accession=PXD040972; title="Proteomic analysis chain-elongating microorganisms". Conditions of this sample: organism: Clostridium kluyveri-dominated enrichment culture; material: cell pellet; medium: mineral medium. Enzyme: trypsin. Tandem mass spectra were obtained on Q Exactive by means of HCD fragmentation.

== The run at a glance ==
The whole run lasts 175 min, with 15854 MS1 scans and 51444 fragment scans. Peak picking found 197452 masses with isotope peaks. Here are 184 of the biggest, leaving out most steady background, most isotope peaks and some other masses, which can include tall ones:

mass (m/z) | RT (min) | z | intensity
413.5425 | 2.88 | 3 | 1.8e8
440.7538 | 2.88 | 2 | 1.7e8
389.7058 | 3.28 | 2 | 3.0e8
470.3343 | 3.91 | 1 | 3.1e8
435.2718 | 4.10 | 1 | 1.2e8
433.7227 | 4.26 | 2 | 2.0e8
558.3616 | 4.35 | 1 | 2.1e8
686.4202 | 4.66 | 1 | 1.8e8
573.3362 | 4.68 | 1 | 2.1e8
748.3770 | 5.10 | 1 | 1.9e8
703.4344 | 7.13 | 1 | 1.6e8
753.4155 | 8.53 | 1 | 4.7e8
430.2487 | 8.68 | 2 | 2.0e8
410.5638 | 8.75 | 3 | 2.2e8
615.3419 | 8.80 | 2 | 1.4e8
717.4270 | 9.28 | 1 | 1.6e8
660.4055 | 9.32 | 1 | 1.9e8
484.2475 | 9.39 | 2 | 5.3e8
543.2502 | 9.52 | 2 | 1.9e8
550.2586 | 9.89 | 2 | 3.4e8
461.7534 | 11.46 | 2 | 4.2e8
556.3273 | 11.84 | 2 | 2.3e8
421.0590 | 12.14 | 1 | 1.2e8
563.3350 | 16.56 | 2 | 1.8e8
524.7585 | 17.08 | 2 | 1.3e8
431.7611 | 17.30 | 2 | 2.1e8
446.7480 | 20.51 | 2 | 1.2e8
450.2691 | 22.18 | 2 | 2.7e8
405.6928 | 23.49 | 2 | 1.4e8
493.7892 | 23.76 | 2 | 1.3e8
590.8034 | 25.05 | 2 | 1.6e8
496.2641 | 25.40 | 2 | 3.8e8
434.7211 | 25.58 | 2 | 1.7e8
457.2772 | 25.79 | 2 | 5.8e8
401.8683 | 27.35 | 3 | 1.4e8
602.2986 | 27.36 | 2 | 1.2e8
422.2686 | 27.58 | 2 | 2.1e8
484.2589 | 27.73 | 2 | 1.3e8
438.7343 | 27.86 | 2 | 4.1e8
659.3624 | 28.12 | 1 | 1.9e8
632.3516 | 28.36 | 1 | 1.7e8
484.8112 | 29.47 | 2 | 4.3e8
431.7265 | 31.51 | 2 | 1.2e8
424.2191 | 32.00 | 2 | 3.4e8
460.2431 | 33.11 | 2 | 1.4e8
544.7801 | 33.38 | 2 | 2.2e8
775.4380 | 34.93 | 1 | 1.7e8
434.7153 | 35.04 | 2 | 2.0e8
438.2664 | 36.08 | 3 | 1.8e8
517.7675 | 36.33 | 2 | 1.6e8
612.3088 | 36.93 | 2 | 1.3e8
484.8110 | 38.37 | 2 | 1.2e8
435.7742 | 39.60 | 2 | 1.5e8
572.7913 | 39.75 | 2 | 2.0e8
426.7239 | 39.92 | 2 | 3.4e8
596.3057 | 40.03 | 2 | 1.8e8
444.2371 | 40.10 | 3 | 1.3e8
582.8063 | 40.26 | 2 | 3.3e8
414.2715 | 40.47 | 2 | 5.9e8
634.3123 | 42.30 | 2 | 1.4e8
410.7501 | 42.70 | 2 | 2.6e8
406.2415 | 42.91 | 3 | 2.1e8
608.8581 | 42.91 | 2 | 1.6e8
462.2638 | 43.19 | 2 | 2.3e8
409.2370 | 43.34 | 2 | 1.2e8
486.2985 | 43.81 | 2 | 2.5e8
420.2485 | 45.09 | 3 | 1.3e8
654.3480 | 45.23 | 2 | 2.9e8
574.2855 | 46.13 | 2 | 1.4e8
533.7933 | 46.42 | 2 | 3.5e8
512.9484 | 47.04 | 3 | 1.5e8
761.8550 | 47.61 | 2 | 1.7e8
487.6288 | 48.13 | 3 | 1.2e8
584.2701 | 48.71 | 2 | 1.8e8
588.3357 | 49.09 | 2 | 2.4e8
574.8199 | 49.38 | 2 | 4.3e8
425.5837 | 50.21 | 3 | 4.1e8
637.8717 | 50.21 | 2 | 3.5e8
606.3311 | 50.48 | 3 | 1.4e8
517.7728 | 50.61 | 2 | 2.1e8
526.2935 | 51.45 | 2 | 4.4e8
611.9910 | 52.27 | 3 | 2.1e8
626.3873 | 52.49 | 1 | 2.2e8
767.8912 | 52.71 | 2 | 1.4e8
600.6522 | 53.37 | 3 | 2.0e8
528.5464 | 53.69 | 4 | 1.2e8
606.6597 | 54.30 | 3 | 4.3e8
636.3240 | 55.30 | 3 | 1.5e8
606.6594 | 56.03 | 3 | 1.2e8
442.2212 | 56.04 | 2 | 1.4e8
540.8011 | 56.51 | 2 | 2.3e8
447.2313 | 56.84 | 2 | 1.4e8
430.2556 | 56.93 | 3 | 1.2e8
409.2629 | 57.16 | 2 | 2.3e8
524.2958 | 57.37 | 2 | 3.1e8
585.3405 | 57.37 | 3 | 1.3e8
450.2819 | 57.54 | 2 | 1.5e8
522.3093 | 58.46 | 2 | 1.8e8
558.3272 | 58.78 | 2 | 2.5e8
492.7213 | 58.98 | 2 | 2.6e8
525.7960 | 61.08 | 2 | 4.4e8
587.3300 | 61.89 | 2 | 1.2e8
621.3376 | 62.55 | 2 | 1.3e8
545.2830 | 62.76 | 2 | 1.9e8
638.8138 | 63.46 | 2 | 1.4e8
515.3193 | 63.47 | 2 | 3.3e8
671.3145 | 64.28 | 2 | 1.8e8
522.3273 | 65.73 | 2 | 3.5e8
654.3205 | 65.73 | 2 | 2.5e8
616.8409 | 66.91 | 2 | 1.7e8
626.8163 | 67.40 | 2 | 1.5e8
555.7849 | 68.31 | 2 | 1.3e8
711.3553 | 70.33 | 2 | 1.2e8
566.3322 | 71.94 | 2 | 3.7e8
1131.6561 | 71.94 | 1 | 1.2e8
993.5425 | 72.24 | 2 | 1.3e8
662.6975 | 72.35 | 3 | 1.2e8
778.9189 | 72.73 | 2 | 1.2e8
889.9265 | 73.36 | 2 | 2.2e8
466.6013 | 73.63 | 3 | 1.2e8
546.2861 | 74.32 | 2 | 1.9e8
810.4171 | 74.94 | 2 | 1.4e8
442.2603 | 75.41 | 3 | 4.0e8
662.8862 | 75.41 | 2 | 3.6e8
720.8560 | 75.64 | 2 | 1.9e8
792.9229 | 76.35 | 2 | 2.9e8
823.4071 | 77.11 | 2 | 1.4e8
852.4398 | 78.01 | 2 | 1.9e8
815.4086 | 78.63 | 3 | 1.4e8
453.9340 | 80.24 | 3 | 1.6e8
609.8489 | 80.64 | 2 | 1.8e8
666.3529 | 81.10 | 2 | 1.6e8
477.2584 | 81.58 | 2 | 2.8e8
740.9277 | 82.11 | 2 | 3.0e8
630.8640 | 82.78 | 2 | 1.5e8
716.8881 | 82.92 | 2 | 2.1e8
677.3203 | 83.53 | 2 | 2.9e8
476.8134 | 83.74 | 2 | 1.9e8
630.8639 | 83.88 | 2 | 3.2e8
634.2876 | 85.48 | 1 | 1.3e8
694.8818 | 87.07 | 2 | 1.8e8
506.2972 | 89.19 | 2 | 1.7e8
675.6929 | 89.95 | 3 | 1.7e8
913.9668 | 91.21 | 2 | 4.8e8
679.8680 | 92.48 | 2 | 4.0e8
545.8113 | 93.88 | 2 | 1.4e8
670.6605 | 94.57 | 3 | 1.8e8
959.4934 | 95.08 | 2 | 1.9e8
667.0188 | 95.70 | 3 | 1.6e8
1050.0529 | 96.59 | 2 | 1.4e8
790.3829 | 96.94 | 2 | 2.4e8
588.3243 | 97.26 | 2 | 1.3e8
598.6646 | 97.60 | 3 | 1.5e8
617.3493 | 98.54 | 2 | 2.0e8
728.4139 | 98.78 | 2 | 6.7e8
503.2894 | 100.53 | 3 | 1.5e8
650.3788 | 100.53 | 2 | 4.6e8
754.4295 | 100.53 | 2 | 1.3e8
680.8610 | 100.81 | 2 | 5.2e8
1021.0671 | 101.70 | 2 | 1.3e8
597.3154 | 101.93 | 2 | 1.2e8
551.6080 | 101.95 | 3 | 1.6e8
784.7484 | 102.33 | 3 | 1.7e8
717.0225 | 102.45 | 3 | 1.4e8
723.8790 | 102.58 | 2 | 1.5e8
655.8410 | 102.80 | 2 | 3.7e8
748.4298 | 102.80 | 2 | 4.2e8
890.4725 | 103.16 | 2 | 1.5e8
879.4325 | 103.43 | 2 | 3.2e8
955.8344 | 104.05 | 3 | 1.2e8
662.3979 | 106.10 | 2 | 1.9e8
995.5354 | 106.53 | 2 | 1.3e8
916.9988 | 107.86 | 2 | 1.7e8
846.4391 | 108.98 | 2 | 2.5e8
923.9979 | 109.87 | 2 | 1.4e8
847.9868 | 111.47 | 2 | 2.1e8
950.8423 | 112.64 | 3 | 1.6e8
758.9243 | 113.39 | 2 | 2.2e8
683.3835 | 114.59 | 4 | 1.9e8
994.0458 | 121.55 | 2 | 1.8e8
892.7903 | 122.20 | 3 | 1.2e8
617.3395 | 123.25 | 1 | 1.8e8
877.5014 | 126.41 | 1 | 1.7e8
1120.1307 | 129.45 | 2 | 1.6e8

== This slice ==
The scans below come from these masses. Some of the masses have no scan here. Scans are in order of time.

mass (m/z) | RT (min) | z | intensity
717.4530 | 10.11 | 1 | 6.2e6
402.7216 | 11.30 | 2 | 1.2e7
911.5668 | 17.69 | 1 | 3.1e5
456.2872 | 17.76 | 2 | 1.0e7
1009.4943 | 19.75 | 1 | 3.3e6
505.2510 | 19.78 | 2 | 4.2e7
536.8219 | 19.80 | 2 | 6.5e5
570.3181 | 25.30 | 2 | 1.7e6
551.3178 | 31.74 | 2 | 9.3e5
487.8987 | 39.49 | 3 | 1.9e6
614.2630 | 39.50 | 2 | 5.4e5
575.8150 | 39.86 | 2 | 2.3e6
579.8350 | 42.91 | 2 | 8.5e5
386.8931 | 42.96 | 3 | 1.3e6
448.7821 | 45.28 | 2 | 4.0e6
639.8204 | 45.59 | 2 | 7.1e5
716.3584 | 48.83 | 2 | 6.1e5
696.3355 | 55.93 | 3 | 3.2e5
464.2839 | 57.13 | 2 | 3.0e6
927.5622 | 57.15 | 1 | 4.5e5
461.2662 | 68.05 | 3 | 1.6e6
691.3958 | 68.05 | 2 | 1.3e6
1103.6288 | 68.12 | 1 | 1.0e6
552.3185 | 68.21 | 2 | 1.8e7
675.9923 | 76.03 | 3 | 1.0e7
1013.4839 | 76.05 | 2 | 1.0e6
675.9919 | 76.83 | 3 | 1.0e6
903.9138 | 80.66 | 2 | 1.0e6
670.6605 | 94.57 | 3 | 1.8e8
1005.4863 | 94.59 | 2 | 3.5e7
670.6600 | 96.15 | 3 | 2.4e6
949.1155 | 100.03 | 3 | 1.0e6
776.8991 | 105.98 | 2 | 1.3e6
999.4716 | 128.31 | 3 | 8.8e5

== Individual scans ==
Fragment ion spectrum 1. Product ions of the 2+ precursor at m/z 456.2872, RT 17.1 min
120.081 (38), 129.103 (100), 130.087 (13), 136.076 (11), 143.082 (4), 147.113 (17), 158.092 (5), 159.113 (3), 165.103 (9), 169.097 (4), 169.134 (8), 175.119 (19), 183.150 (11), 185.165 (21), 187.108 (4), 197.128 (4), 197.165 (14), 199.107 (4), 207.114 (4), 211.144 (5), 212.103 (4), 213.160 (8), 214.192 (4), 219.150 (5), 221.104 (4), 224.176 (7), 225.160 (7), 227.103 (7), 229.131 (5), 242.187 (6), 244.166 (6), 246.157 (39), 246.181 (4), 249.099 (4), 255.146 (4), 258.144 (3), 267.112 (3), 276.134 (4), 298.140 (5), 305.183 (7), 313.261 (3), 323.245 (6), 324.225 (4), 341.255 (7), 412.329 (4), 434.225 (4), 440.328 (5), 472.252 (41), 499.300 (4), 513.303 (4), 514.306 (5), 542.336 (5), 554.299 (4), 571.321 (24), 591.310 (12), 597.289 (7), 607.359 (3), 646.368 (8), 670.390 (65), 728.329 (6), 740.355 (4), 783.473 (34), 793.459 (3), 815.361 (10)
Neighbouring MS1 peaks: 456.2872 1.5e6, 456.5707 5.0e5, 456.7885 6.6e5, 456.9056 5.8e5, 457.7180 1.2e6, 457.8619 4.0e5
What each peak is: 158.092 -> y(1)-17; 175.119 -> y(1); 214.192 -> a(2); 224.176 -> b(2)-18; 225.160 -> b(2)-17; 229.131 -> y(2)-17; 242.187 -> b(2); 246.157 -> y(2); 298.140 -> PEA internal; 313.261 -> a(3); 323.245 -> b(3)-18; 324.225 -> b(3)-17; 341.255 -> b(3); 412.329 -> a(4); 440.328 -> b(4); 472.252 -> y(4); 554.299 -> y(5)-17; 571.321 -> y(5); 670.390 -> y(6); 783.473 -> y(7)
Match: KLVVPEAR (confidence 99%)

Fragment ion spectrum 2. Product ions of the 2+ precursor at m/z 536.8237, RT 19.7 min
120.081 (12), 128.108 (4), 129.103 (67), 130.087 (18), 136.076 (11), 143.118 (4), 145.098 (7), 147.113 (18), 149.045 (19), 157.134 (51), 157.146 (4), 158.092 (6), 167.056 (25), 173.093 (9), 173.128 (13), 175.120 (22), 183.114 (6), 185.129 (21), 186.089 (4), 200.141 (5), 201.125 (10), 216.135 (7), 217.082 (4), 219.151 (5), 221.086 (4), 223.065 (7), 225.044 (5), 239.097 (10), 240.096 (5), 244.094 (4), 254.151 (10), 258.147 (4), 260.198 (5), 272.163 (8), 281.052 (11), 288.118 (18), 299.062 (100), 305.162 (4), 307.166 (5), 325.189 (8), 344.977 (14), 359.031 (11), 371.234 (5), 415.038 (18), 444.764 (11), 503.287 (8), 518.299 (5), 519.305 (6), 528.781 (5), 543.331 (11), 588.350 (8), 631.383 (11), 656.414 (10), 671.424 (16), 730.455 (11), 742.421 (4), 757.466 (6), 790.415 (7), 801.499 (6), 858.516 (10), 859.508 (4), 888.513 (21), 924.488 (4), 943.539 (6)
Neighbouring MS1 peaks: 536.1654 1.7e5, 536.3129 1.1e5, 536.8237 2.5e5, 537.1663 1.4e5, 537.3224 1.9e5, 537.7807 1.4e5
What each peak is: 129.103 -> y(1)-18; 130.087 -> y(1)-17; 147.113 -> y(1); 157.134 -> a(2); 185.129 -> b(2); 254.151 -> b(3)-18; 258.147 -> SAV internal; 260.198 -> y(2); 272.163 -> b(3); 325.189 -> b(4)-18; 371.234 -> y(3)-17; 444.764 -> y(8)^2; 503.287 -> y(4); 631.383 -> y(5); 730.455 -> y(6); 801.499 -> y(7); 888.513 -> y(8)
Match: ALSAVKDQIK (confidence 95%)

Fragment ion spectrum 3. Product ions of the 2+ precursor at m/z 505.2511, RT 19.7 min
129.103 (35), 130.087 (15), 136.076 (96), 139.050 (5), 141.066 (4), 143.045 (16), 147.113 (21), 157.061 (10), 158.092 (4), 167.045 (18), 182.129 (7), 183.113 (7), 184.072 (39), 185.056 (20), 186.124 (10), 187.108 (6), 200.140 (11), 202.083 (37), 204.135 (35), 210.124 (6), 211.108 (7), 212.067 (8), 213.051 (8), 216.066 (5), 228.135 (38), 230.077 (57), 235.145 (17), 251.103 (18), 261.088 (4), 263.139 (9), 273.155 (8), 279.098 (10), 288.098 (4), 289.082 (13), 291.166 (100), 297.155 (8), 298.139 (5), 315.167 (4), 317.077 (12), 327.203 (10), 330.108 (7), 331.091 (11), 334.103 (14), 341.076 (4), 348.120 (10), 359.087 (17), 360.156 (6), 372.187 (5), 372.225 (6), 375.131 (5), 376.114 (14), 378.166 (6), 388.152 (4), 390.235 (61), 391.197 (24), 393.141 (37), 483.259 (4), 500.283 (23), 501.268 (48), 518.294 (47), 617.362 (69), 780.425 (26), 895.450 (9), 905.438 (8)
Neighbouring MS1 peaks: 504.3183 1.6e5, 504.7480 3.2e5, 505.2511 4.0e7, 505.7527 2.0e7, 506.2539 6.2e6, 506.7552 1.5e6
What each peak is: 129.103 -> y(1)-18; 130.087 -> y(1)-17; 136.076 -> imm. Y; 147.113 -> y(1); 186.124 -> y(2)-18; 187.108 -> y(2)-17; 200.140 -> VQ-28 internal; 202.083 -> a(2); 204.135 -> y(2); 212.067 -> b(2)-18; 213.051 -> b(2)-17; 228.135 -> VQ internal; 230.077 -> b(2); 235.145 -> YV-28 internal; 251.103 -> DY-28 internal; 263.139 -> YV internal; 273.155 -> y(3)-18; 279.098 -> DY internal; 291.166 -> y(3); 297.155 -> QVS-18 internal; 315.167 -> QVS internal; 327.203 -> VQV internal; 372.187 -> QVSG internal; 372.225 -> y(4)-18; 375.131 -> b(3)-18; 376.114 -> b(3)-17; 378.166 -> DYV internal; 390.235 -> y(4); 391.197 -> YVQ internal; 393.141 -> b(3); 500.283 -> y(5)-18; 501.268 -> y(5)-17; 518.294 -> y(5); 617.362 -> y(6); 780.425 -> y(7); 895.450 -> y(8)
Match: NDYVQVSGK (confidence 99%)

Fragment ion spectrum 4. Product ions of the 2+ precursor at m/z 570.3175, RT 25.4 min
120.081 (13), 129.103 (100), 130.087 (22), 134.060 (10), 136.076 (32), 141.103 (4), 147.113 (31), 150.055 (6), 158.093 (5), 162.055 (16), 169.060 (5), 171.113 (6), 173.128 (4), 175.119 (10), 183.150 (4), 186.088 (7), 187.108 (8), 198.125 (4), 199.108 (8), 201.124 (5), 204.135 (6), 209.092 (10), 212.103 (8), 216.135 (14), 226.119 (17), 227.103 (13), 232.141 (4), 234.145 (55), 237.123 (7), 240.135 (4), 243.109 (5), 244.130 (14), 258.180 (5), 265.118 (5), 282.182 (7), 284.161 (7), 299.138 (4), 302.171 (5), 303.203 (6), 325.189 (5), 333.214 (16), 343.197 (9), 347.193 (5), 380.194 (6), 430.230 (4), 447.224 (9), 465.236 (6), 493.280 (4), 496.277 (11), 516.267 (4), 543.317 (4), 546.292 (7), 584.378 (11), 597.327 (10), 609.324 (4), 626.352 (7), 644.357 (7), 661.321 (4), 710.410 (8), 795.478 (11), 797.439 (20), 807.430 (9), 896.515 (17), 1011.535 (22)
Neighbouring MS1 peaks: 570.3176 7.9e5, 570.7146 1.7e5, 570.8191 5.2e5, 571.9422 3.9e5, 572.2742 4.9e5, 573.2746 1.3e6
What each peak is: 129.103 -> y(1)-18; 130.087 -> y(1)-17; 136.076 -> imm. Y; 147.113 -> y(1); 173.128 -> SL-28 internal; 187.108 -> VS internal; 201.124 -> SL internal; 216.135 -> a(2); 226.119 -> b(2)-18; 227.103 -> b(2)-17; 234.145 -> y(2); 237.123 -> TY-28 internal; 244.130 -> b(2); 265.118 -> TY internal; 284.161 -> SLT-18 internal; 302.171 -> SLT internal; 325.189 -> b(3)-18; 333.214 -> y(3); 343.197 -> b(3); 347.193 -> y(6)-17^2; 430.230 -> b(4); 465.236 -> SLTY internal; 496.277 -> y(4); 543.317 -> b(5); 597.327 -> y(5); 626.352 -> b(6)-18; 644.357 -> b(6); 710.410 -> y(6); 797.439 -> y(7); 807.430 -> b(7); 896.515 -> y(8); 1011.535 -> y(9)
Match: KDVSLTYVSK (confidence 99%)

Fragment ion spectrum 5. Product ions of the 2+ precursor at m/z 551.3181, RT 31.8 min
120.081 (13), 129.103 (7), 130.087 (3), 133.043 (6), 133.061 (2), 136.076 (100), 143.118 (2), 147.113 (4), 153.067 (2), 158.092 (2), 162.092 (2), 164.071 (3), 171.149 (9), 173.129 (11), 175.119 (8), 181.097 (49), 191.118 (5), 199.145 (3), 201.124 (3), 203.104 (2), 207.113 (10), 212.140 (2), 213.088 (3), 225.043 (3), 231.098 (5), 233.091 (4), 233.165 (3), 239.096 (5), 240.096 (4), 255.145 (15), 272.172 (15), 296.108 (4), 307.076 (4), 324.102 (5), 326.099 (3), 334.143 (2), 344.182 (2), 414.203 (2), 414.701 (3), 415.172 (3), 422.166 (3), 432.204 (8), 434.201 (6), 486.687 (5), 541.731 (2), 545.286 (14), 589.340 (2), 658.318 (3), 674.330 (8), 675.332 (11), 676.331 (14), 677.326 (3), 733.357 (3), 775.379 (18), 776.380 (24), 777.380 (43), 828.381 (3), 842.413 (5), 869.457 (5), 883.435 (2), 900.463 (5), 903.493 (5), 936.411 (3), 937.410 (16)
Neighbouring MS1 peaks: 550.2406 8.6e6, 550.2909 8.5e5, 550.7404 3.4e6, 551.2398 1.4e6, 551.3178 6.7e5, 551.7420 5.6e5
What each peak is: 129.103 -> y(1)-18; 130.087 -> y(1)-17; 147.113 -> y(1); 171.149 -> a(2); 199.145 -> b(2); 589.340 -> y(5); 903.493 -> y(8)
Match: VVSNLTNNIK (confidence 85%)
Probable second peptide in the scan: YC[Carbamidomethyl]TELC[Carbamidomethyl]PR, 2+, precursor 549.74. Ions: 175.119 -> y(1); 272.172 -> y(2); 324.102 -> b(2); 432.204 -> y(3); 545.286 -> y(4); 674.330 -> y(5); 775.379 -> y(6)

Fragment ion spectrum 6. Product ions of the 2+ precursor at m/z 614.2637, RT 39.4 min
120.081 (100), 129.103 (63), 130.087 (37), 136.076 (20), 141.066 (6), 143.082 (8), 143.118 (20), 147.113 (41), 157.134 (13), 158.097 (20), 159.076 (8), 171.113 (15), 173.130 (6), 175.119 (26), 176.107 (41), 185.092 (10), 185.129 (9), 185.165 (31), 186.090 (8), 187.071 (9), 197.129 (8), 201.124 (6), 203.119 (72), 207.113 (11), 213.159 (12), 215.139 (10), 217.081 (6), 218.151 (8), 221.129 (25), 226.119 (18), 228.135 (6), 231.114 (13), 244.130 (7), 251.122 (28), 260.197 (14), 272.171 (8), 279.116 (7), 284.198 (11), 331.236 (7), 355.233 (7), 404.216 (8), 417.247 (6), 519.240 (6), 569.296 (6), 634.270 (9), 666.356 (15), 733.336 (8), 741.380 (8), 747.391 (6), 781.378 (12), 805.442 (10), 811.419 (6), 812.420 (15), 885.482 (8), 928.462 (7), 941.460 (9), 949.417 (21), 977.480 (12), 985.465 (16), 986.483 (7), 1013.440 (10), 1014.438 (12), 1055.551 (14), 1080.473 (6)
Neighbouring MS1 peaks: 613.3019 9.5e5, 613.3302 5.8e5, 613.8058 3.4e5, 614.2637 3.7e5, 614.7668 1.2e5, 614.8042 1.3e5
What each peak is: 120.081 -> imm. F; 129.103 -> y(1)-18; 130.087 -> y(1)-17; 147.113 -> y(1); 201.124 -> y(2)-17; 218.151 -> y(2); 251.122 -> a(2); 279.116 -> b(2); 404.216 -> y(4); 519.240 -> y(5); 634.270 -> y(6); 733.336 -> y(7); 949.417 -> y(9)
Match: FMTDVDDDAAK (confidence 99%)

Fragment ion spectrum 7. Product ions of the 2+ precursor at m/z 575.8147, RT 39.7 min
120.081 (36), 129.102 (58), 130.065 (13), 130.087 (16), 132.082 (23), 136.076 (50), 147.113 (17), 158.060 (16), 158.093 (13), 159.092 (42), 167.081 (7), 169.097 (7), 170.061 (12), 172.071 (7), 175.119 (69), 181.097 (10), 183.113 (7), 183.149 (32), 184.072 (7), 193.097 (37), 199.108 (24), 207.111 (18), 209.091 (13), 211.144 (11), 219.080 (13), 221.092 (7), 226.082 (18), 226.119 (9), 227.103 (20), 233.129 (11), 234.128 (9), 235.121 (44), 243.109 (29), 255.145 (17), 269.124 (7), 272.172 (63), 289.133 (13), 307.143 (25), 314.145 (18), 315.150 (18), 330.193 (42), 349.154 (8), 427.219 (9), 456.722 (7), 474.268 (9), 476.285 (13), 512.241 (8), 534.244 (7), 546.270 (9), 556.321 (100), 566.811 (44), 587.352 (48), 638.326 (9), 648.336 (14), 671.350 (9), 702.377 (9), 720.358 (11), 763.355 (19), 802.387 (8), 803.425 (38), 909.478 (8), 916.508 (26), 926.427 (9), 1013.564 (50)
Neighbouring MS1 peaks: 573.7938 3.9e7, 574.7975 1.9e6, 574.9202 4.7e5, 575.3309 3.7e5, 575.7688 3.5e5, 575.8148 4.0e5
What each peak is: 158.093 -> y(1)-17; 175.119 -> y(1); 235.121 -> b(2); 330.193 -> b(3)-18; 427.219 -> PLTD internal; 474.268 -> y(4); 546.270 -> b(5)-18; 566.811 -> precursor-18^2; 587.352 -> y(5); 702.377 -> y(6); 803.425 -> y(7); 916.508 -> y(8); 1013.564 -> y(9)
Match: HPLTDIGIER (confidence 99%)

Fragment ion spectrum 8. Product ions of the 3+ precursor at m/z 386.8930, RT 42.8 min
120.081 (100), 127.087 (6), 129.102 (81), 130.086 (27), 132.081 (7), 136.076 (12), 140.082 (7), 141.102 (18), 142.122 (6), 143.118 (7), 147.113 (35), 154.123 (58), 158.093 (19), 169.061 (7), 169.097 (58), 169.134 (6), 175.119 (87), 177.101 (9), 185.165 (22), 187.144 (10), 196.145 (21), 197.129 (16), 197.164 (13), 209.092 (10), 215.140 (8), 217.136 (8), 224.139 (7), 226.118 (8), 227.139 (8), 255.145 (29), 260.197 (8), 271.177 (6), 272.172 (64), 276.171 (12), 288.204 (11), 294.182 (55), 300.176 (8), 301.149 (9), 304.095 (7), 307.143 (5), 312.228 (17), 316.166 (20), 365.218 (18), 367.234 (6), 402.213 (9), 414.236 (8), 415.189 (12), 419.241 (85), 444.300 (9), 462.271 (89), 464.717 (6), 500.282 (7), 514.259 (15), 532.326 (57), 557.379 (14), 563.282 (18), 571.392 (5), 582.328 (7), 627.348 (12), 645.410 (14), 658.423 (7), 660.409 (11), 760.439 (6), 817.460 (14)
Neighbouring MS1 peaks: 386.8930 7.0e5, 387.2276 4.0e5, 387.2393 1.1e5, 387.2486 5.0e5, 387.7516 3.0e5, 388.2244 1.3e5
What each peak is: 120.081 -> imm. F; 158.093 -> y(1)-17; 175.119 -> y(1); 255.145 -> y(2)-17; 272.172 -> y(2); 301.149 -> KGD internal; 402.213 -> y(3)-17; 414.236 -> KGDI internal; 419.241 -> y(3); 514.259 -> b(5); 532.326 -> y(4); 627.348 -> b(6); 645.410 -> y(5); 760.439 -> y(6); 817.460 -> y(7)
Match: VNKGDILFPR (confidence 99%)

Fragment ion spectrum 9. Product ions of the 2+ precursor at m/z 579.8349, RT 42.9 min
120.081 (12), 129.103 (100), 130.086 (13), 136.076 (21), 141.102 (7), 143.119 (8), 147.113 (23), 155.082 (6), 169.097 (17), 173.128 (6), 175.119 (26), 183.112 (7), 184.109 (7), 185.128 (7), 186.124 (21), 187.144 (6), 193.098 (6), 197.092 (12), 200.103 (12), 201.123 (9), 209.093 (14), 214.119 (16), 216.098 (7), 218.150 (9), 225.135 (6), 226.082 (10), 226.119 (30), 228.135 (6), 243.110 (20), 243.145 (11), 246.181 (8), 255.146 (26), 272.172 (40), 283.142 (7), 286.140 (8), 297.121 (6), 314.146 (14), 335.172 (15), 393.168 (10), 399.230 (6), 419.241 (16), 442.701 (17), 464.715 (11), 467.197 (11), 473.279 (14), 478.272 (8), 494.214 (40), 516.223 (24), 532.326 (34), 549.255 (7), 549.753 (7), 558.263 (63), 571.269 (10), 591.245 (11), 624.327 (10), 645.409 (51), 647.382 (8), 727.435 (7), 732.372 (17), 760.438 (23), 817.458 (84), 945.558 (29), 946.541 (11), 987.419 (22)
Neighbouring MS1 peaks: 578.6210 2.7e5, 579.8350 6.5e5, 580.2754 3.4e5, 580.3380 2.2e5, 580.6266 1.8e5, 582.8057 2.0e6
Same neutral mass as scan 8, at another charge and at about the same time. Shared peaks include scan 8's y(1), y(2), y(3), y(4), y(5), y(6) and y(7).
What each peak is: 120.081 -> imm. F; 175.119 -> y(1); 186.124 -> a(2); 197.092 -> b(2)-17; 214.119 -> b(2); 255.146 -> y(2)-17; 272.172 -> y(2); 286.140 -> GDI internal; 419.241 -> y(3); 473.279 -> y(8)^2; 532.326 -> y(4); 645.409 -> y(5); 760.438 -> y(6); 817.458 -> y(7); 945.558 -> y(8)
Match: VNKGDILFPR (confidence 99%)

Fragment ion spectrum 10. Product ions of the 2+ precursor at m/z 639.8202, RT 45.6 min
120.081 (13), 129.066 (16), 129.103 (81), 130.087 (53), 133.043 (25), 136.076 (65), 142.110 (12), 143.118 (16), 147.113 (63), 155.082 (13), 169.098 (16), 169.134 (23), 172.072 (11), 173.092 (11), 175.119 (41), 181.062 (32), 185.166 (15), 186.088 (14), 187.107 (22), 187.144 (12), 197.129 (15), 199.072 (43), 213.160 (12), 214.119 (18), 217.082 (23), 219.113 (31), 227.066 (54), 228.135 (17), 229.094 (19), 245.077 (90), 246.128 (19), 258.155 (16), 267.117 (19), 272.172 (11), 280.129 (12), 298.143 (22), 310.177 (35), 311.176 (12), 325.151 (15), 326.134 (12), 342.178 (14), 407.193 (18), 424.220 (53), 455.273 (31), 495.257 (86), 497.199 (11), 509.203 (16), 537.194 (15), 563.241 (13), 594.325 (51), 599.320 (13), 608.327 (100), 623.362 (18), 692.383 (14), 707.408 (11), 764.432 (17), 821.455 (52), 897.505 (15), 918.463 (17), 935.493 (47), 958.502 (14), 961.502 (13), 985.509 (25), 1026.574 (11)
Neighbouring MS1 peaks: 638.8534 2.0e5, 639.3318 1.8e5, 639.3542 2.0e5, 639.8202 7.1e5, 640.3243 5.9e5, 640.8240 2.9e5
What each peak is: 129.103 -> y(1)-18; 130.087 -> y(1)-17; 136.076 -> imm. Y; 147.113 -> y(1); 172.072 -> NG internal; 185.166 -> LV-28 internal; 186.088 -> AN internal; 213.160 -> LV internal; 214.119 -> VN internal; 217.082 -> a(2); 227.066 -> b(2)-18; 228.135 -> GGL internal; 229.094 -> NGG internal; 245.077 -> b(2); 310.177 -> y(2); 326.134 -> b(3)-18; 342.178 -> NGGL internal; 407.193 -> y(3)-17; 424.220 -> y(3); 495.257 -> y(4); 497.199 -> b(5)-18; 594.325 -> y(5); 707.408 -> y(6); 764.432 -> y(7); 821.455 -> y(8); 918.463 -> y(9)-17; 935.493 -> y(9)
Match: EDVNGGLVANYK (confidence 99%)

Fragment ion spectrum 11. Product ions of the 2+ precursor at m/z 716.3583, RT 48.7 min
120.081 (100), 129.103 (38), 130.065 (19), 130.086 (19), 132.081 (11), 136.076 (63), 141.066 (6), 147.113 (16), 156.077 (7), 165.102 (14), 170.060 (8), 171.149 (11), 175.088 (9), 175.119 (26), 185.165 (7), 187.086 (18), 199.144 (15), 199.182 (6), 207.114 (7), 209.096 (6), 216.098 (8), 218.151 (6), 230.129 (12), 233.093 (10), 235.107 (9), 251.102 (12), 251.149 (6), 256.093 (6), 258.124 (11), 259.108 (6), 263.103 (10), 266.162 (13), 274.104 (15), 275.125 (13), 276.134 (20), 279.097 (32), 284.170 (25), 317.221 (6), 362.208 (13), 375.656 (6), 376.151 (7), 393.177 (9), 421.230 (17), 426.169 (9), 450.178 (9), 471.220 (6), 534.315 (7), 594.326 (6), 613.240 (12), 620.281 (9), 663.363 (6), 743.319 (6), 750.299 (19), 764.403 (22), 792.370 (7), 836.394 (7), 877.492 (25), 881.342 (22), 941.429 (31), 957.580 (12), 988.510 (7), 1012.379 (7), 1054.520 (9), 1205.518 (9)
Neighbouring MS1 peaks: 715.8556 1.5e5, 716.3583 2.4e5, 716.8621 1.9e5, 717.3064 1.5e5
What each peak is: 120.081 -> imm. F; 129.103 -> y(1)-18; 130.086 -> y(1)-17; 136.076 -> imm. Y; 147.113 -> y(1); 251.102 -> a(2); 266.162 -> y(2)-18; 279.097 -> b(2); 284.170 -> y(2); 421.230 -> y(3); 426.169 -> b(3); 534.315 -> y(4); 663.363 -> y(5); 764.403 -> y(6); 877.492 -> y(7); 988.510 -> y(8)-17
Match: YDFQITEIHHK isolated at M+1 (confidence 99%)

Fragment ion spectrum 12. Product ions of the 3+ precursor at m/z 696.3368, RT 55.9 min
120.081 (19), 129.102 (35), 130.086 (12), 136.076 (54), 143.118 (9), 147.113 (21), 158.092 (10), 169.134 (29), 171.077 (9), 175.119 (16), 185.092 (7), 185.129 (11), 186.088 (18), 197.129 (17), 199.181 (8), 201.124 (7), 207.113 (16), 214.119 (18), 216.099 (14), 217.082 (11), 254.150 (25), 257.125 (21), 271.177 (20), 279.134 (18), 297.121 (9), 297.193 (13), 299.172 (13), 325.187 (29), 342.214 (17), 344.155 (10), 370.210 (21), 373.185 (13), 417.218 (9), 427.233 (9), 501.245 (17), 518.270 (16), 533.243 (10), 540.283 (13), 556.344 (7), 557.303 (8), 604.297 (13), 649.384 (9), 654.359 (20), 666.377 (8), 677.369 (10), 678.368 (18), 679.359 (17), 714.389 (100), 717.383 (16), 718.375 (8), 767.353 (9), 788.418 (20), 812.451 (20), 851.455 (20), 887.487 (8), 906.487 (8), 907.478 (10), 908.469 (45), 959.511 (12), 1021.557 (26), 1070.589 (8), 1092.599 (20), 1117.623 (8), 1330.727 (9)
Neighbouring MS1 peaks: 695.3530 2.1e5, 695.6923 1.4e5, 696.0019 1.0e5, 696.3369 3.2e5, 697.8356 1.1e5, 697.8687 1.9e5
What each peak is: 129.102 -> y(1)-18; 130.086 -> y(1)-17; 147.113 -> y(1); 604.297 -> y(5); 717.383 -> y(6); 767.353 -> b(7); 788.418 -> y(7); 887.487 -> y(8)
Match: MEHQAGINTSEVAIDDQVK isolated at M+2 (confidence 85%)

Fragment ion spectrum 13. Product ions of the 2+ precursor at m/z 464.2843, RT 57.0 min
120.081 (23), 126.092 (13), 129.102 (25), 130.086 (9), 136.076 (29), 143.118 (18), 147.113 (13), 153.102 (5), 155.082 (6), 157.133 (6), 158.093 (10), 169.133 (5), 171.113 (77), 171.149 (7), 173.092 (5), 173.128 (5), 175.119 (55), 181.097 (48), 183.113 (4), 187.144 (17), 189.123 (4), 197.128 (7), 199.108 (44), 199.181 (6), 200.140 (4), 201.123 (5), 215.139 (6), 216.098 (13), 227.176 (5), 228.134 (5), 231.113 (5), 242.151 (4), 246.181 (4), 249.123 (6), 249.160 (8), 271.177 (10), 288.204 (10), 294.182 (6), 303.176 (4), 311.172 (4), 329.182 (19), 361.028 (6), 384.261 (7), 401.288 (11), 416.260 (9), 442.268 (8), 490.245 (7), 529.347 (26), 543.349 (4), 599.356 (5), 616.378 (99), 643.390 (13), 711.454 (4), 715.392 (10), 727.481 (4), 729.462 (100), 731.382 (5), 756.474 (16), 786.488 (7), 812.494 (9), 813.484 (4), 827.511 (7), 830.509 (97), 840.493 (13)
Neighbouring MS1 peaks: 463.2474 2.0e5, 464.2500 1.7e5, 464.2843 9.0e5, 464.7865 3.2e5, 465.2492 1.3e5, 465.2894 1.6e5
What each peak is: 158.093 -> y(1)-17; 171.113 -> a(2); 173.128 -> IS-28 internal; 175.119 -> y(1); 181.097 -> b(2)-18; 183.113 -> IS-18 internal; 187.144 -> TI-28 internal; 197.128 -> TI-18 internal; 199.108 -> b(2); 199.181 -> LI-28 internal; 201.123 -> IS internal; 215.139 -> TI internal; 216.098 -> SQ internal; 227.176 -> LI internal; 242.151 -> QL internal; 271.177 -> y(2)-17; 288.204 -> y(2); 294.182 -> b(3)-18; 311.172 -> ISQ-18 internal; 329.182 -> ISQ internal; 384.261 -> y(3)-17; 401.288 -> y(3); 442.268 -> ISQL internal; 529.347 -> y(4); 599.356 -> y(5)-17; 616.378 -> y(5); 711.454 -> y(6)-18; 729.462 -> y(6); 812.494 -> y(7)-18; 813.484 -> y(7)-17; 830.509 -> y(7)
Match: PTISQLIR (confidence 99%)
Probable second peptide in the scan: VALNILQR, 2+, precursor 463.79. Ions: 303.176 -> y(2); 416.260 -> y(3); 643.390 -> y(5); 756.474 -> y(6); 827.511 -> y(7)

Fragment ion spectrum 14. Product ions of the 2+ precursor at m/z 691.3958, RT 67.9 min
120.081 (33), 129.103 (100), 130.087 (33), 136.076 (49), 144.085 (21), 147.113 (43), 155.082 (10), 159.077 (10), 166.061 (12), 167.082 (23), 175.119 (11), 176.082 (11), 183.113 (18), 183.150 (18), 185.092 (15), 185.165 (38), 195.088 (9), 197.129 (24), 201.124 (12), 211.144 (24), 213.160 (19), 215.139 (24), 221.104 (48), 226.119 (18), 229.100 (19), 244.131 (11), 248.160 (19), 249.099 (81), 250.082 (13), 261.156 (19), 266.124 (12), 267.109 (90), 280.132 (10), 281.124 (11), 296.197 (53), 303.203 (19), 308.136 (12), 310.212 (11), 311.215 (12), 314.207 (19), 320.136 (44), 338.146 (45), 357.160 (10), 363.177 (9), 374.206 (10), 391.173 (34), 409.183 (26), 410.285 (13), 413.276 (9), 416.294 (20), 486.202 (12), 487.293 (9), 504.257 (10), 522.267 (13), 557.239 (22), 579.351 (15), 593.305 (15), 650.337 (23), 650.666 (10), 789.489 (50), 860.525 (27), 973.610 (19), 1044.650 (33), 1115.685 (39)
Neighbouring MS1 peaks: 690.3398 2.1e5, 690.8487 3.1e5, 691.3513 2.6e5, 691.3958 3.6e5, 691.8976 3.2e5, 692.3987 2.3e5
What each peak is: 129.103 -> y(1)-18; 130.087 -> y(1)-17; 136.076 -> imm. Y; 147.113 -> y(1); 183.150 -> PL-28 internal; 211.144 -> PL internal; 249.099 -> b(2)-18; 267.109 -> b(2); 303.203 -> y(3); 320.136 -> b(3)-18; 338.146 -> b(3); 374.206 -> PLY internal; 391.173 -> b(4)-18; 409.183 -> b(4); 487.293 -> PLYL internal; 504.257 -> b(5)-18; 522.267 -> b(5); 579.351 -> y(5); 593.305 -> b(6); 789.489 -> y(7); 860.525 -> y(8); 973.610 -> y(9); 1044.650 -> y(10); 1115.685 -> y(11)
Match: EHAALAPLYLGVK (confidence 99%)

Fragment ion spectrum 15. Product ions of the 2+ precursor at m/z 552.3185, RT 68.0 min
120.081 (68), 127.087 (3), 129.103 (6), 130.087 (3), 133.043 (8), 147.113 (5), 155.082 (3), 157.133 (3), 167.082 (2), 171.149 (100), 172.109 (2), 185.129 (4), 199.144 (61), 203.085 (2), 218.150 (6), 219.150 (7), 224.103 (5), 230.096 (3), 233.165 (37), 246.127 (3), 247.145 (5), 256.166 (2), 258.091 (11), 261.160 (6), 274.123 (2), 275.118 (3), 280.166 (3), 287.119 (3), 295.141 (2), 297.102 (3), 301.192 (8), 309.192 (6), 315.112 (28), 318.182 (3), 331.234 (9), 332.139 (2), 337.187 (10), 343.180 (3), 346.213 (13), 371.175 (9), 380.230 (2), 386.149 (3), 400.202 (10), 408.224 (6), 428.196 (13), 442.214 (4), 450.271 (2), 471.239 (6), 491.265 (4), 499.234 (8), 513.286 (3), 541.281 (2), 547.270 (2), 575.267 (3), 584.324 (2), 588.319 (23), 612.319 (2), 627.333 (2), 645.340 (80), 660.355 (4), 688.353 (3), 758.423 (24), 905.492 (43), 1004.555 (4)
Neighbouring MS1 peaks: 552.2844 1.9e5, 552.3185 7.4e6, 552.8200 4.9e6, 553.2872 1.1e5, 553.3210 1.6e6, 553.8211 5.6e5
What each peak is: 120.081 -> imm. F; 127.087 -> GP-28 internal; 129.103 -> y(1)-18; 130.087 -> y(1)-17; 133.043 -> imm. C(cam); 147.113 -> y(1); 155.082 -> GP internal; 157.133 -> IA-28 internal; 171.149 -> a(2); 185.129 -> IA internal; 199.144 -> b(2); 218.150 -> y(2); 219.150 -> VF-28 internal; 230.096 -> PC[Carbamidomethyl]-28 internal; 233.165 -> FI-28 internal; 246.127 -> C[Carbamidomethyl]I-28 internal; 247.145 -> VF internal; 258.091 -> PC[Carbamidomethyl] internal; 261.160 -> FI internal; 274.123 -> C[Carbamidomethyl]I internal; 315.112 -> GPC[Carbamidomethyl] internal; 318.182 -> FIG internal; 331.234 -> y(3); 346.213 -> b(3); 371.175 -> PC[Carbamidomethyl]I internal; 428.196 -> IGPC[Carbamidomethyl] internal; 442.214 -> PC[Carbamidomethyl]IA internal; 491.265 -> y(4); 588.319 -> y(5); 645.340 -> y(6); 758.423 -> y(7); 905.492 -> y(8); 1004.555 -> y(9)
Match: VVFIGPC[Carbamidomethyl]IAK (confidence 99%)

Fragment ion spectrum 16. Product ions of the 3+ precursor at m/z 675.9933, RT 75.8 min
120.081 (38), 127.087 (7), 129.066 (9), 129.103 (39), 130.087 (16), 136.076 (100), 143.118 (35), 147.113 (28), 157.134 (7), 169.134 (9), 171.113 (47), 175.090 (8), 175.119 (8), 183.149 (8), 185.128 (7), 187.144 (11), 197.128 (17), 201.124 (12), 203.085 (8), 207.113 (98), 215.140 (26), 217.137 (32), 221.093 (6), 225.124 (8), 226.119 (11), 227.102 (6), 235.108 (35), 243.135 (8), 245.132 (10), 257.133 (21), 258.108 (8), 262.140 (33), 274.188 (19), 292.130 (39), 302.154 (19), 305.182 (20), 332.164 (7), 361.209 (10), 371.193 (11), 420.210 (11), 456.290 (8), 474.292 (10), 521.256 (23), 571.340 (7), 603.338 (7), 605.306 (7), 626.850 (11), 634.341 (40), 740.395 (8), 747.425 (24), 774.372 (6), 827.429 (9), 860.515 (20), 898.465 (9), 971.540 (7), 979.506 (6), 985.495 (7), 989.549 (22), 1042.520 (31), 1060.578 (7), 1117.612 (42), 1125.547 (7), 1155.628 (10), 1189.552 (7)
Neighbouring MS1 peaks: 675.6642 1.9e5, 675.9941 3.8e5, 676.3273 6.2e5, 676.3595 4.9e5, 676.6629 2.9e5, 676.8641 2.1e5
What each peak is: 120.081 -> imm. F; 129.103 -> y(1)-18; 130.087 -> y(1)-17; 143.118 -> a(2); 147.113 -> y(1); 171.113 -> b(2); 262.140 -> y(2); 302.154 -> b(3); 332.164 -> MLS internal; 361.209 -> y(3); 474.292 -> y(4); 603.338 -> y(5); 740.395 -> y(6); 827.429 -> y(7); 898.465 -> y(8); 985.495 -> y(9); 1042.520 -> y(10); 1189.552 -> y(11)
Match: VAMLSFSTM[Oxidation]GSASHELVDK (confidence 99%)

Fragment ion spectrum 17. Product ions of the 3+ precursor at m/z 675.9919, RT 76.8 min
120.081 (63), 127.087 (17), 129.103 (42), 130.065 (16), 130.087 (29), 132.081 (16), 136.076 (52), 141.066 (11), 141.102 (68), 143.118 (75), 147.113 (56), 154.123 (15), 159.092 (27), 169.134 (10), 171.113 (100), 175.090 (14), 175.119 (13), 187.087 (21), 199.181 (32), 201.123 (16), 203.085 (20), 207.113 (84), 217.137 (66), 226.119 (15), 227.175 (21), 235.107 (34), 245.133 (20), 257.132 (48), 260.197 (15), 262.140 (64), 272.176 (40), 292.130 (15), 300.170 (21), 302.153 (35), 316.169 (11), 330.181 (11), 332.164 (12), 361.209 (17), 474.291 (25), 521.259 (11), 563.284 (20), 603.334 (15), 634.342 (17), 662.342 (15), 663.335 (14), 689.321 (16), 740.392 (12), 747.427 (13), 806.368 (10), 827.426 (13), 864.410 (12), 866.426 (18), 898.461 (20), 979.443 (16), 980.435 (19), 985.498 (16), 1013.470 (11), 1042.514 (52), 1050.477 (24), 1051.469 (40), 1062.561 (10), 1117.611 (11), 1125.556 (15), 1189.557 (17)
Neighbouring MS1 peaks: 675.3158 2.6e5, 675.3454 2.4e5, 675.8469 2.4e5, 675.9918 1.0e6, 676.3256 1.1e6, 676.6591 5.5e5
Same precursor as scan 16. Shared peaks include that scan's y(4), y(5), y(6), y(7), y(8), y(9), y(10) and y(11).
What each peak is: 120.081 -> imm. F; 129.103 -> y(1)-18; 130.087 -> y(1)-17; 143.118 -> a(2); 147.113 -> y(1); 171.113 -> b(2); 262.140 -> y(2); 302.153 -> b(3); 316.169 -> AML internal; 332.164 -> MLS internal; 361.209 -> y(3); 474.291 -> y(4); 603.334 -> y(5); 689.321 -> y(13)^2; 740.392 -> y(6); 806.368 -> y(15)^2; 827.426 -> y(7); 898.461 -> y(8); 985.498 -> y(9); 1042.514 -> y(10); 1125.556 -> y(11)-64; 1189.557 -> y(11)
Match: VAMLSFSTM[Oxidation]GSASHELVDK (confidence 99%)

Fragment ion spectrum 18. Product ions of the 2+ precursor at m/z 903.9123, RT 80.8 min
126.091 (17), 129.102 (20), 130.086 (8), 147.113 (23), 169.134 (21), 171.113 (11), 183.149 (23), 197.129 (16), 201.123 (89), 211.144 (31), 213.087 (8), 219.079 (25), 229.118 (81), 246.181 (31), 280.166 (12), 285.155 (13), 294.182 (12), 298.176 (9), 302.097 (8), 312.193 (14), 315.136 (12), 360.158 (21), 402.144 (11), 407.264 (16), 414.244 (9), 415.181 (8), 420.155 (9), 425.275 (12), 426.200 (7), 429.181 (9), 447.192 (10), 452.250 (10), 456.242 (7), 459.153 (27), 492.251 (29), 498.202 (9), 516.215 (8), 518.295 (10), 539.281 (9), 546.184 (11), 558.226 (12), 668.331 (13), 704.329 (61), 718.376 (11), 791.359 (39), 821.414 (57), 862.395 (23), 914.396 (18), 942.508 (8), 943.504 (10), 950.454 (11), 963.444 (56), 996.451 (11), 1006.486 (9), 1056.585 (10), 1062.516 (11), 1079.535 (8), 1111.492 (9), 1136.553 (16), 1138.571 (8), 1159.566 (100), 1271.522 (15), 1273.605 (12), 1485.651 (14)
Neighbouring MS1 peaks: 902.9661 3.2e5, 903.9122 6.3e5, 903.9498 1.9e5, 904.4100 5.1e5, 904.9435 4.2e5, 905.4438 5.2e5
What each peak is: 129.102 -> y(1)-18; 130.086 -> y(1)-17; 147.113 -> y(1); 169.134 -> PV-28 internal; 197.129 -> PV internal; 201.123 -> a(2); 213.087 -> PD internal; 219.079 -> MS internal; 229.118 -> b(2); 246.181 -> y(2); 280.166 -> PVT-18 internal; 298.176 -> PVT internal; 360.158 -> b(3); 420.155 -> MSSN internal; 429.181 -> b(4)-18; 447.192 -> b(4); 456.242 -> PVTAS internal; 459.153 -> PDMD internal; 492.251 -> y(4); 516.215 -> b(5)-18; 558.226 -> PDMDV internal; 704.329 -> y(6); 791.359 -> y(7); 862.395 -> y(8); 963.444 -> y(9); 1062.516 -> y(10); 1159.566 -> y(11); 1273.605 -> y(12)
Match: DIMSSNPVTASPDMDVK (confidence 99%)

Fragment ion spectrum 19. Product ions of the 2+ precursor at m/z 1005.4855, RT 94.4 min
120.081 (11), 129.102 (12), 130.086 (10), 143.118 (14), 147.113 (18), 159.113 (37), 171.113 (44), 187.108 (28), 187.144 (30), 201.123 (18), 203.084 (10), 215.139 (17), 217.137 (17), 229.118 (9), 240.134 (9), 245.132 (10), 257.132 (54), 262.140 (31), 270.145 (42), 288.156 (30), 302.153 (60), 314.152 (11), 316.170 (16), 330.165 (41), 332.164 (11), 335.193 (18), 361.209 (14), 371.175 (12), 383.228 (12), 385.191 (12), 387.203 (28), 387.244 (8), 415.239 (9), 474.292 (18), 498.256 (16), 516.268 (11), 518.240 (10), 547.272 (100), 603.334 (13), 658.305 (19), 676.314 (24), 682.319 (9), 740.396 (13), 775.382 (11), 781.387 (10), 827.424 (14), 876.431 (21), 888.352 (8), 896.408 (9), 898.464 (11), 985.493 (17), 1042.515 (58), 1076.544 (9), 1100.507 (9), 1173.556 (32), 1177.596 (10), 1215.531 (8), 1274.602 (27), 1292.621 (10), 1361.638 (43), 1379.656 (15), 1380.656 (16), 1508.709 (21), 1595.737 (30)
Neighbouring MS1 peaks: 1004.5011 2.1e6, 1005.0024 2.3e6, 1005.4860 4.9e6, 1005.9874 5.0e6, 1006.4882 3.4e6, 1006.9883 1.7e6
Relative to scan 17, the neutral mass is about 16.00 Da lighter. Shared peaks include scan 17's y(3), y(4), y(5), y(6), y(7), y(8), y(9) and y(10). Moved by the same mass: scan 17's y(11) to 1173.556.
What each peak is: 120.081 -> imm. F; 129.102 -> y(1)-18; 130.086 -> y(1)-17; 143.118 -> a(2); 147.113 -> y(1); 171.113 -> b(2); 262.140 -> y(2); 302.153 -> b(3); 314.152 -> MLS-18 internal; 316.170 -> AML internal; 332.164 -> MLS internal; 361.209 -> y(3); 387.244 -> a(4); 415.239 -> b(4); 474.292 -> y(4); 603.334 -> y(5); 740.396 -> y(6); 827.424 -> y(7); 898.464 -> y(8); 985.493 -> y(9); 1042.515 -> y(10); 1173.556 -> y(11); 1274.602 -> y(12); 1361.638 -> y(13); 1508.709 -> y(14); 1595.737 -> y(15)
Match: VAMLSFSTMGSASHELVDK (confidence 99%)

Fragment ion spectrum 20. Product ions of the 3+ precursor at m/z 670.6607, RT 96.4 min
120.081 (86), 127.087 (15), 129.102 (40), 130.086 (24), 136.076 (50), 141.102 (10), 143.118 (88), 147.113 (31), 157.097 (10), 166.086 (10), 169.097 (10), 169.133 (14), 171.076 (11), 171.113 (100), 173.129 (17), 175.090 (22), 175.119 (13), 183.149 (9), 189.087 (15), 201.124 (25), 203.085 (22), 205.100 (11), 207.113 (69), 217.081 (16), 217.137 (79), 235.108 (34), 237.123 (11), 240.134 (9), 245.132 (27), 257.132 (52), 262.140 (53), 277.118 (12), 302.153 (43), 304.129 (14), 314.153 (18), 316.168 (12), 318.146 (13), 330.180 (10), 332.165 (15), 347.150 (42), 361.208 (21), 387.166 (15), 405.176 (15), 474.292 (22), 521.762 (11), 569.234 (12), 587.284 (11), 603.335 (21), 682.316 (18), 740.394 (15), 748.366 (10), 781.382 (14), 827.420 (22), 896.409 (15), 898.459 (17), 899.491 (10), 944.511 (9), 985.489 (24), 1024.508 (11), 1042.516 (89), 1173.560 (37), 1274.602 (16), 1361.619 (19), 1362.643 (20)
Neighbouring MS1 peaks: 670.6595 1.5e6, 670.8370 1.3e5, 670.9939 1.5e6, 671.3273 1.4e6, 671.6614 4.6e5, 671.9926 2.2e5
The same neutral mass as scan 19, in a different charge state, but 2 min later. Shared peaks include that scan's y(5), y(6), y(7), y(8), y(9), y(10), y(11) and y(12).
What each peak is: 120.081 -> imm. F; 129.102 -> y(1)-18; 130.086 -> y(1)-17; 143.118 -> a(2); 147.113 -> y(1); 171.076 -> ST-18 internal; 171.113 -> b(2); 173.129 -> LS-28 internal; 175.090 -> AM-28 internal; 189.087 -> ST internal; 201.124 -> LS internal; 203.085 -> AM internal; 207.113 -> SF-28 internal; 217.137 -> ML-28 internal; 235.108 -> SF internal; 245.132 -> ML internal; 262.140 -> y(2); 302.153 -> b(3); 314.153 -> MLS-18 internal; 316.168 -> AML internal; 332.165 -> MLS internal; 361.208 -> y(3); 474.292 -> y(4); 521.762 -> y(10)^2; 587.284 -> y(11)^2; 603.335 -> y(5); 740.394 -> y(6); 827.420 -> y(7); 898.459 -> y(8); 985.489 -> y(9); 1024.508 -> y(10)-18; 1042.516 -> y(10); 1173.560 -> y(11); 1274.602 -> y(12)
Match: VAMLSFSTMGSASHELVDK (confidence 99%)

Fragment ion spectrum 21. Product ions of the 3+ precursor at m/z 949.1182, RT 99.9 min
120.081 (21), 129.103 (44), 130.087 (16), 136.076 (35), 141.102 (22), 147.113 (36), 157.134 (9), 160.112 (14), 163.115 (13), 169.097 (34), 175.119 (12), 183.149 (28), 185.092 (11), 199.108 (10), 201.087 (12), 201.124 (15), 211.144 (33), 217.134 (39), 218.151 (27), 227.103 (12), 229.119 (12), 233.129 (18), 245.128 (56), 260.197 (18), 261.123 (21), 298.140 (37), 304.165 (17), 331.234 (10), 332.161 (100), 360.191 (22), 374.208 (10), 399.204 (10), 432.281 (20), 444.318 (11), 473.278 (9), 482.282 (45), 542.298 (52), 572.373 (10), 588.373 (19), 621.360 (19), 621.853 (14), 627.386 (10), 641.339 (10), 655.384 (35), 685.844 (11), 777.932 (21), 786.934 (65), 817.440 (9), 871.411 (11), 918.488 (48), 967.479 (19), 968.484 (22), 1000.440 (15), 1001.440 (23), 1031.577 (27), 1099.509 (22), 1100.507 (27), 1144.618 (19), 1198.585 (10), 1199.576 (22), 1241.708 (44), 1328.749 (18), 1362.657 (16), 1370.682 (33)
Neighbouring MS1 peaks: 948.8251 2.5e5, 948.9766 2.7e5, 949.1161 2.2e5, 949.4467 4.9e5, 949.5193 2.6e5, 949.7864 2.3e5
What each peak is: 120.081 -> imm. F; 129.103 -> y(1)-18; 130.087 -> y(1)-17; 147.113 -> y(1); 201.087 -> b(2); 260.197 -> y(2); 444.318 -> y(4); 572.373 -> y(5); 685.844 -> y(12)^2; 1370.682 -> y(12)
Match: EAFGGIEAASSSAPAEPEDNEDVQAIIK (confidence 60%)

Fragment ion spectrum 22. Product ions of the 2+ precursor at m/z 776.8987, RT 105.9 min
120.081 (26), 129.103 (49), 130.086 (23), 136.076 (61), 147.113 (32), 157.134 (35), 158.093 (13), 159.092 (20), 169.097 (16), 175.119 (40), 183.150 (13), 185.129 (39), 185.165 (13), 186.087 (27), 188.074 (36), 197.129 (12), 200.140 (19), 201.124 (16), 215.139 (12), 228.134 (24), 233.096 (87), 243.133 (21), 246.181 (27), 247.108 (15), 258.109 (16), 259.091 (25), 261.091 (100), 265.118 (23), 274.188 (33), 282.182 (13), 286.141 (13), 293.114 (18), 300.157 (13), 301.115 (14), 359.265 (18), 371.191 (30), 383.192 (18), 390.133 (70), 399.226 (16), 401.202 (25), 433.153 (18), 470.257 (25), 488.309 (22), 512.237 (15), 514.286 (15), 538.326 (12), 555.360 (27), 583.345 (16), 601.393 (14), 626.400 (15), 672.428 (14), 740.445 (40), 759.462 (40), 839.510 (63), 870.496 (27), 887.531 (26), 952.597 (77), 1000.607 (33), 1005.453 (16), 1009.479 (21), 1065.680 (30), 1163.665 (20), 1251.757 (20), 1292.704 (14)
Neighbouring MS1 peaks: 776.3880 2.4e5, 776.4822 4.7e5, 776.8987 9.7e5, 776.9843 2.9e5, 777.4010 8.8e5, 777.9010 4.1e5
What each peak is: 129.103 -> y(1)-18; 130.086 -> y(1)-17; 136.076 -> imm. Y; 147.113 -> y(1); 233.096 -> a(2); 246.181 -> y(2); 261.091 -> b(2); 359.265 -> y(3); 390.133 -> b(3); 401.202 -> SALE internal; 488.309 -> y(4); 601.393 -> y(5); 672.428 -> y(6); 759.462 -> y(7); 870.496 -> y(8)-17; 1000.607 -> y(9); 1163.665 -> y(10); 1292.704 -> y(11)
Match: MEEYIQSALEIVK (confidence 50%); MEEYLQSALEIVK (confidence 50%)

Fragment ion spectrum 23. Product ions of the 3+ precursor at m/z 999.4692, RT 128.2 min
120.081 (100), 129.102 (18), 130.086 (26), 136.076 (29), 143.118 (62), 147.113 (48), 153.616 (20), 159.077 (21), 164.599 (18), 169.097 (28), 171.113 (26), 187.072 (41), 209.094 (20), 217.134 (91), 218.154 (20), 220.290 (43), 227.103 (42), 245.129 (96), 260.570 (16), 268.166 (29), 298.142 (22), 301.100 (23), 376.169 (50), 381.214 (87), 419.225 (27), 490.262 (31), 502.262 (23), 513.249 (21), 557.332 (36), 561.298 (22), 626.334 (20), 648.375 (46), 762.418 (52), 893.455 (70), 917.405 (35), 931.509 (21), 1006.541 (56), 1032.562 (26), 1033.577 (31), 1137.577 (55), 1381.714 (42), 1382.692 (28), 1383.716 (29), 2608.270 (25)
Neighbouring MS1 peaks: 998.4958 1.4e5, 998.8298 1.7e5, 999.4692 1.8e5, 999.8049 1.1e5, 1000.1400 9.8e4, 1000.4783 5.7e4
What each peak is: 120.081 -> imm. F; 129.102 -> y(1)-18; 130.086 -> y(1)-17; 136.076 -> imm. Y; 143.118 -> a(2); 147.113 -> y(1); 159.077 -> GE-28 internal; 169.097 -> PA internal; 171.113 -> b(2); 187.072 -> GE internal; 209.094 -> EP-18 internal; 217.134 -> PF-28 internal; 218.154 -> y(2); 227.103 -> EP internal; 245.129 -> PF internal; 268.166 -> PAV internal; 376.169 -> PFM internal; 381.214 -> y(3); 648.375 -> y(6); 762.418 -> y(7); 893.455 -> y(8); 1006.541 -> y(9); 1137.577 -> y(10); 1381.714 -> y(12)
Match: GIVDP[Oxidation]EATFSSC[Carbamidomethyl]FGEPFMLMNPAVYAK isolated at M+2 (confidence 80%); GIVDPEATFSSC[Carbamidomethyl]FGEPFM[Oxidation]LMNPAVYAK isolated at M+2 (confidence 5%)

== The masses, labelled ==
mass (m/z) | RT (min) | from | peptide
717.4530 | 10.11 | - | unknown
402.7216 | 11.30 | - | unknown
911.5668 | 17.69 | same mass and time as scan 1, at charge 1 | KLVVPEAR
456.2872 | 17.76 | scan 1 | KLVVPEAR
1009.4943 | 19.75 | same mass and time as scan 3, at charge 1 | NDYVQVSGK
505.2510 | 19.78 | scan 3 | NDYVQVSGK
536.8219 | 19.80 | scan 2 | ALSAVKDQIK
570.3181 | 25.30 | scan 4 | KDVSLTYVSK
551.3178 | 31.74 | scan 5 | VVSNLTNNIK
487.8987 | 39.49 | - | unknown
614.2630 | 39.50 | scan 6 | FMTDVDDDAAK
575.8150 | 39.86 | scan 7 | HPLTDIGIER
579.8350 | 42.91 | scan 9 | VNKGDILFPR
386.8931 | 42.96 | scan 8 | VNKGDILFPR
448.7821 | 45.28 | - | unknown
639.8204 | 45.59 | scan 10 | EDVNGGLVANYK
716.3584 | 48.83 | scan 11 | YDFQITEIHHK isolated at M+1
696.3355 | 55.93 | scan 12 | MEHQAGINTSEVAIDDQVK isolated at M+2
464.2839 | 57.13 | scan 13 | PTISQLIR
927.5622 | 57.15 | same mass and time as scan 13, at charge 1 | PTISQLIR
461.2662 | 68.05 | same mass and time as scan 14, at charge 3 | EHAALAPLYLGVK
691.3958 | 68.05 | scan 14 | EHAALAPLYLGVK
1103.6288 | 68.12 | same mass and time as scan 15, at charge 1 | VVFIGPC[Carbamidomethyl]IAK
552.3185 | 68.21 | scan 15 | VVFIGPC[Carbamidomethyl]IAK
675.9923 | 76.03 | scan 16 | VAMLSFSTM[Oxidation]GSASHELVDK
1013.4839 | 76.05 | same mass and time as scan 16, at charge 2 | VAMLSFSTM[Oxidation]GSASHELVDK
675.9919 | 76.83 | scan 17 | VAMLSFSTM[Oxidation]GSASHELVDK
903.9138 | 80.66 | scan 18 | DIMSSNPVTASPDMDVK
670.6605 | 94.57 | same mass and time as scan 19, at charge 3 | VAMLSFSTMGSASHELVDK
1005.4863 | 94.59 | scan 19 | VAMLSFSTMGSASHELVDK
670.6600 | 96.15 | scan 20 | VAMLSFSTMGSASHELVDK
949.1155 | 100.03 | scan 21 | EAFGGIEAASSSAPAEPEDNEDVQAIIK (uncertain)
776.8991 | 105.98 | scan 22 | MEEYIQSALEIVK (I or L uncertain)
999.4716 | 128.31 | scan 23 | GIVDP[Oxidation]EATFSSC[Carbamidomethyl]FGEPFMLMNPAVYAK isolated at M+2 (site uncertain)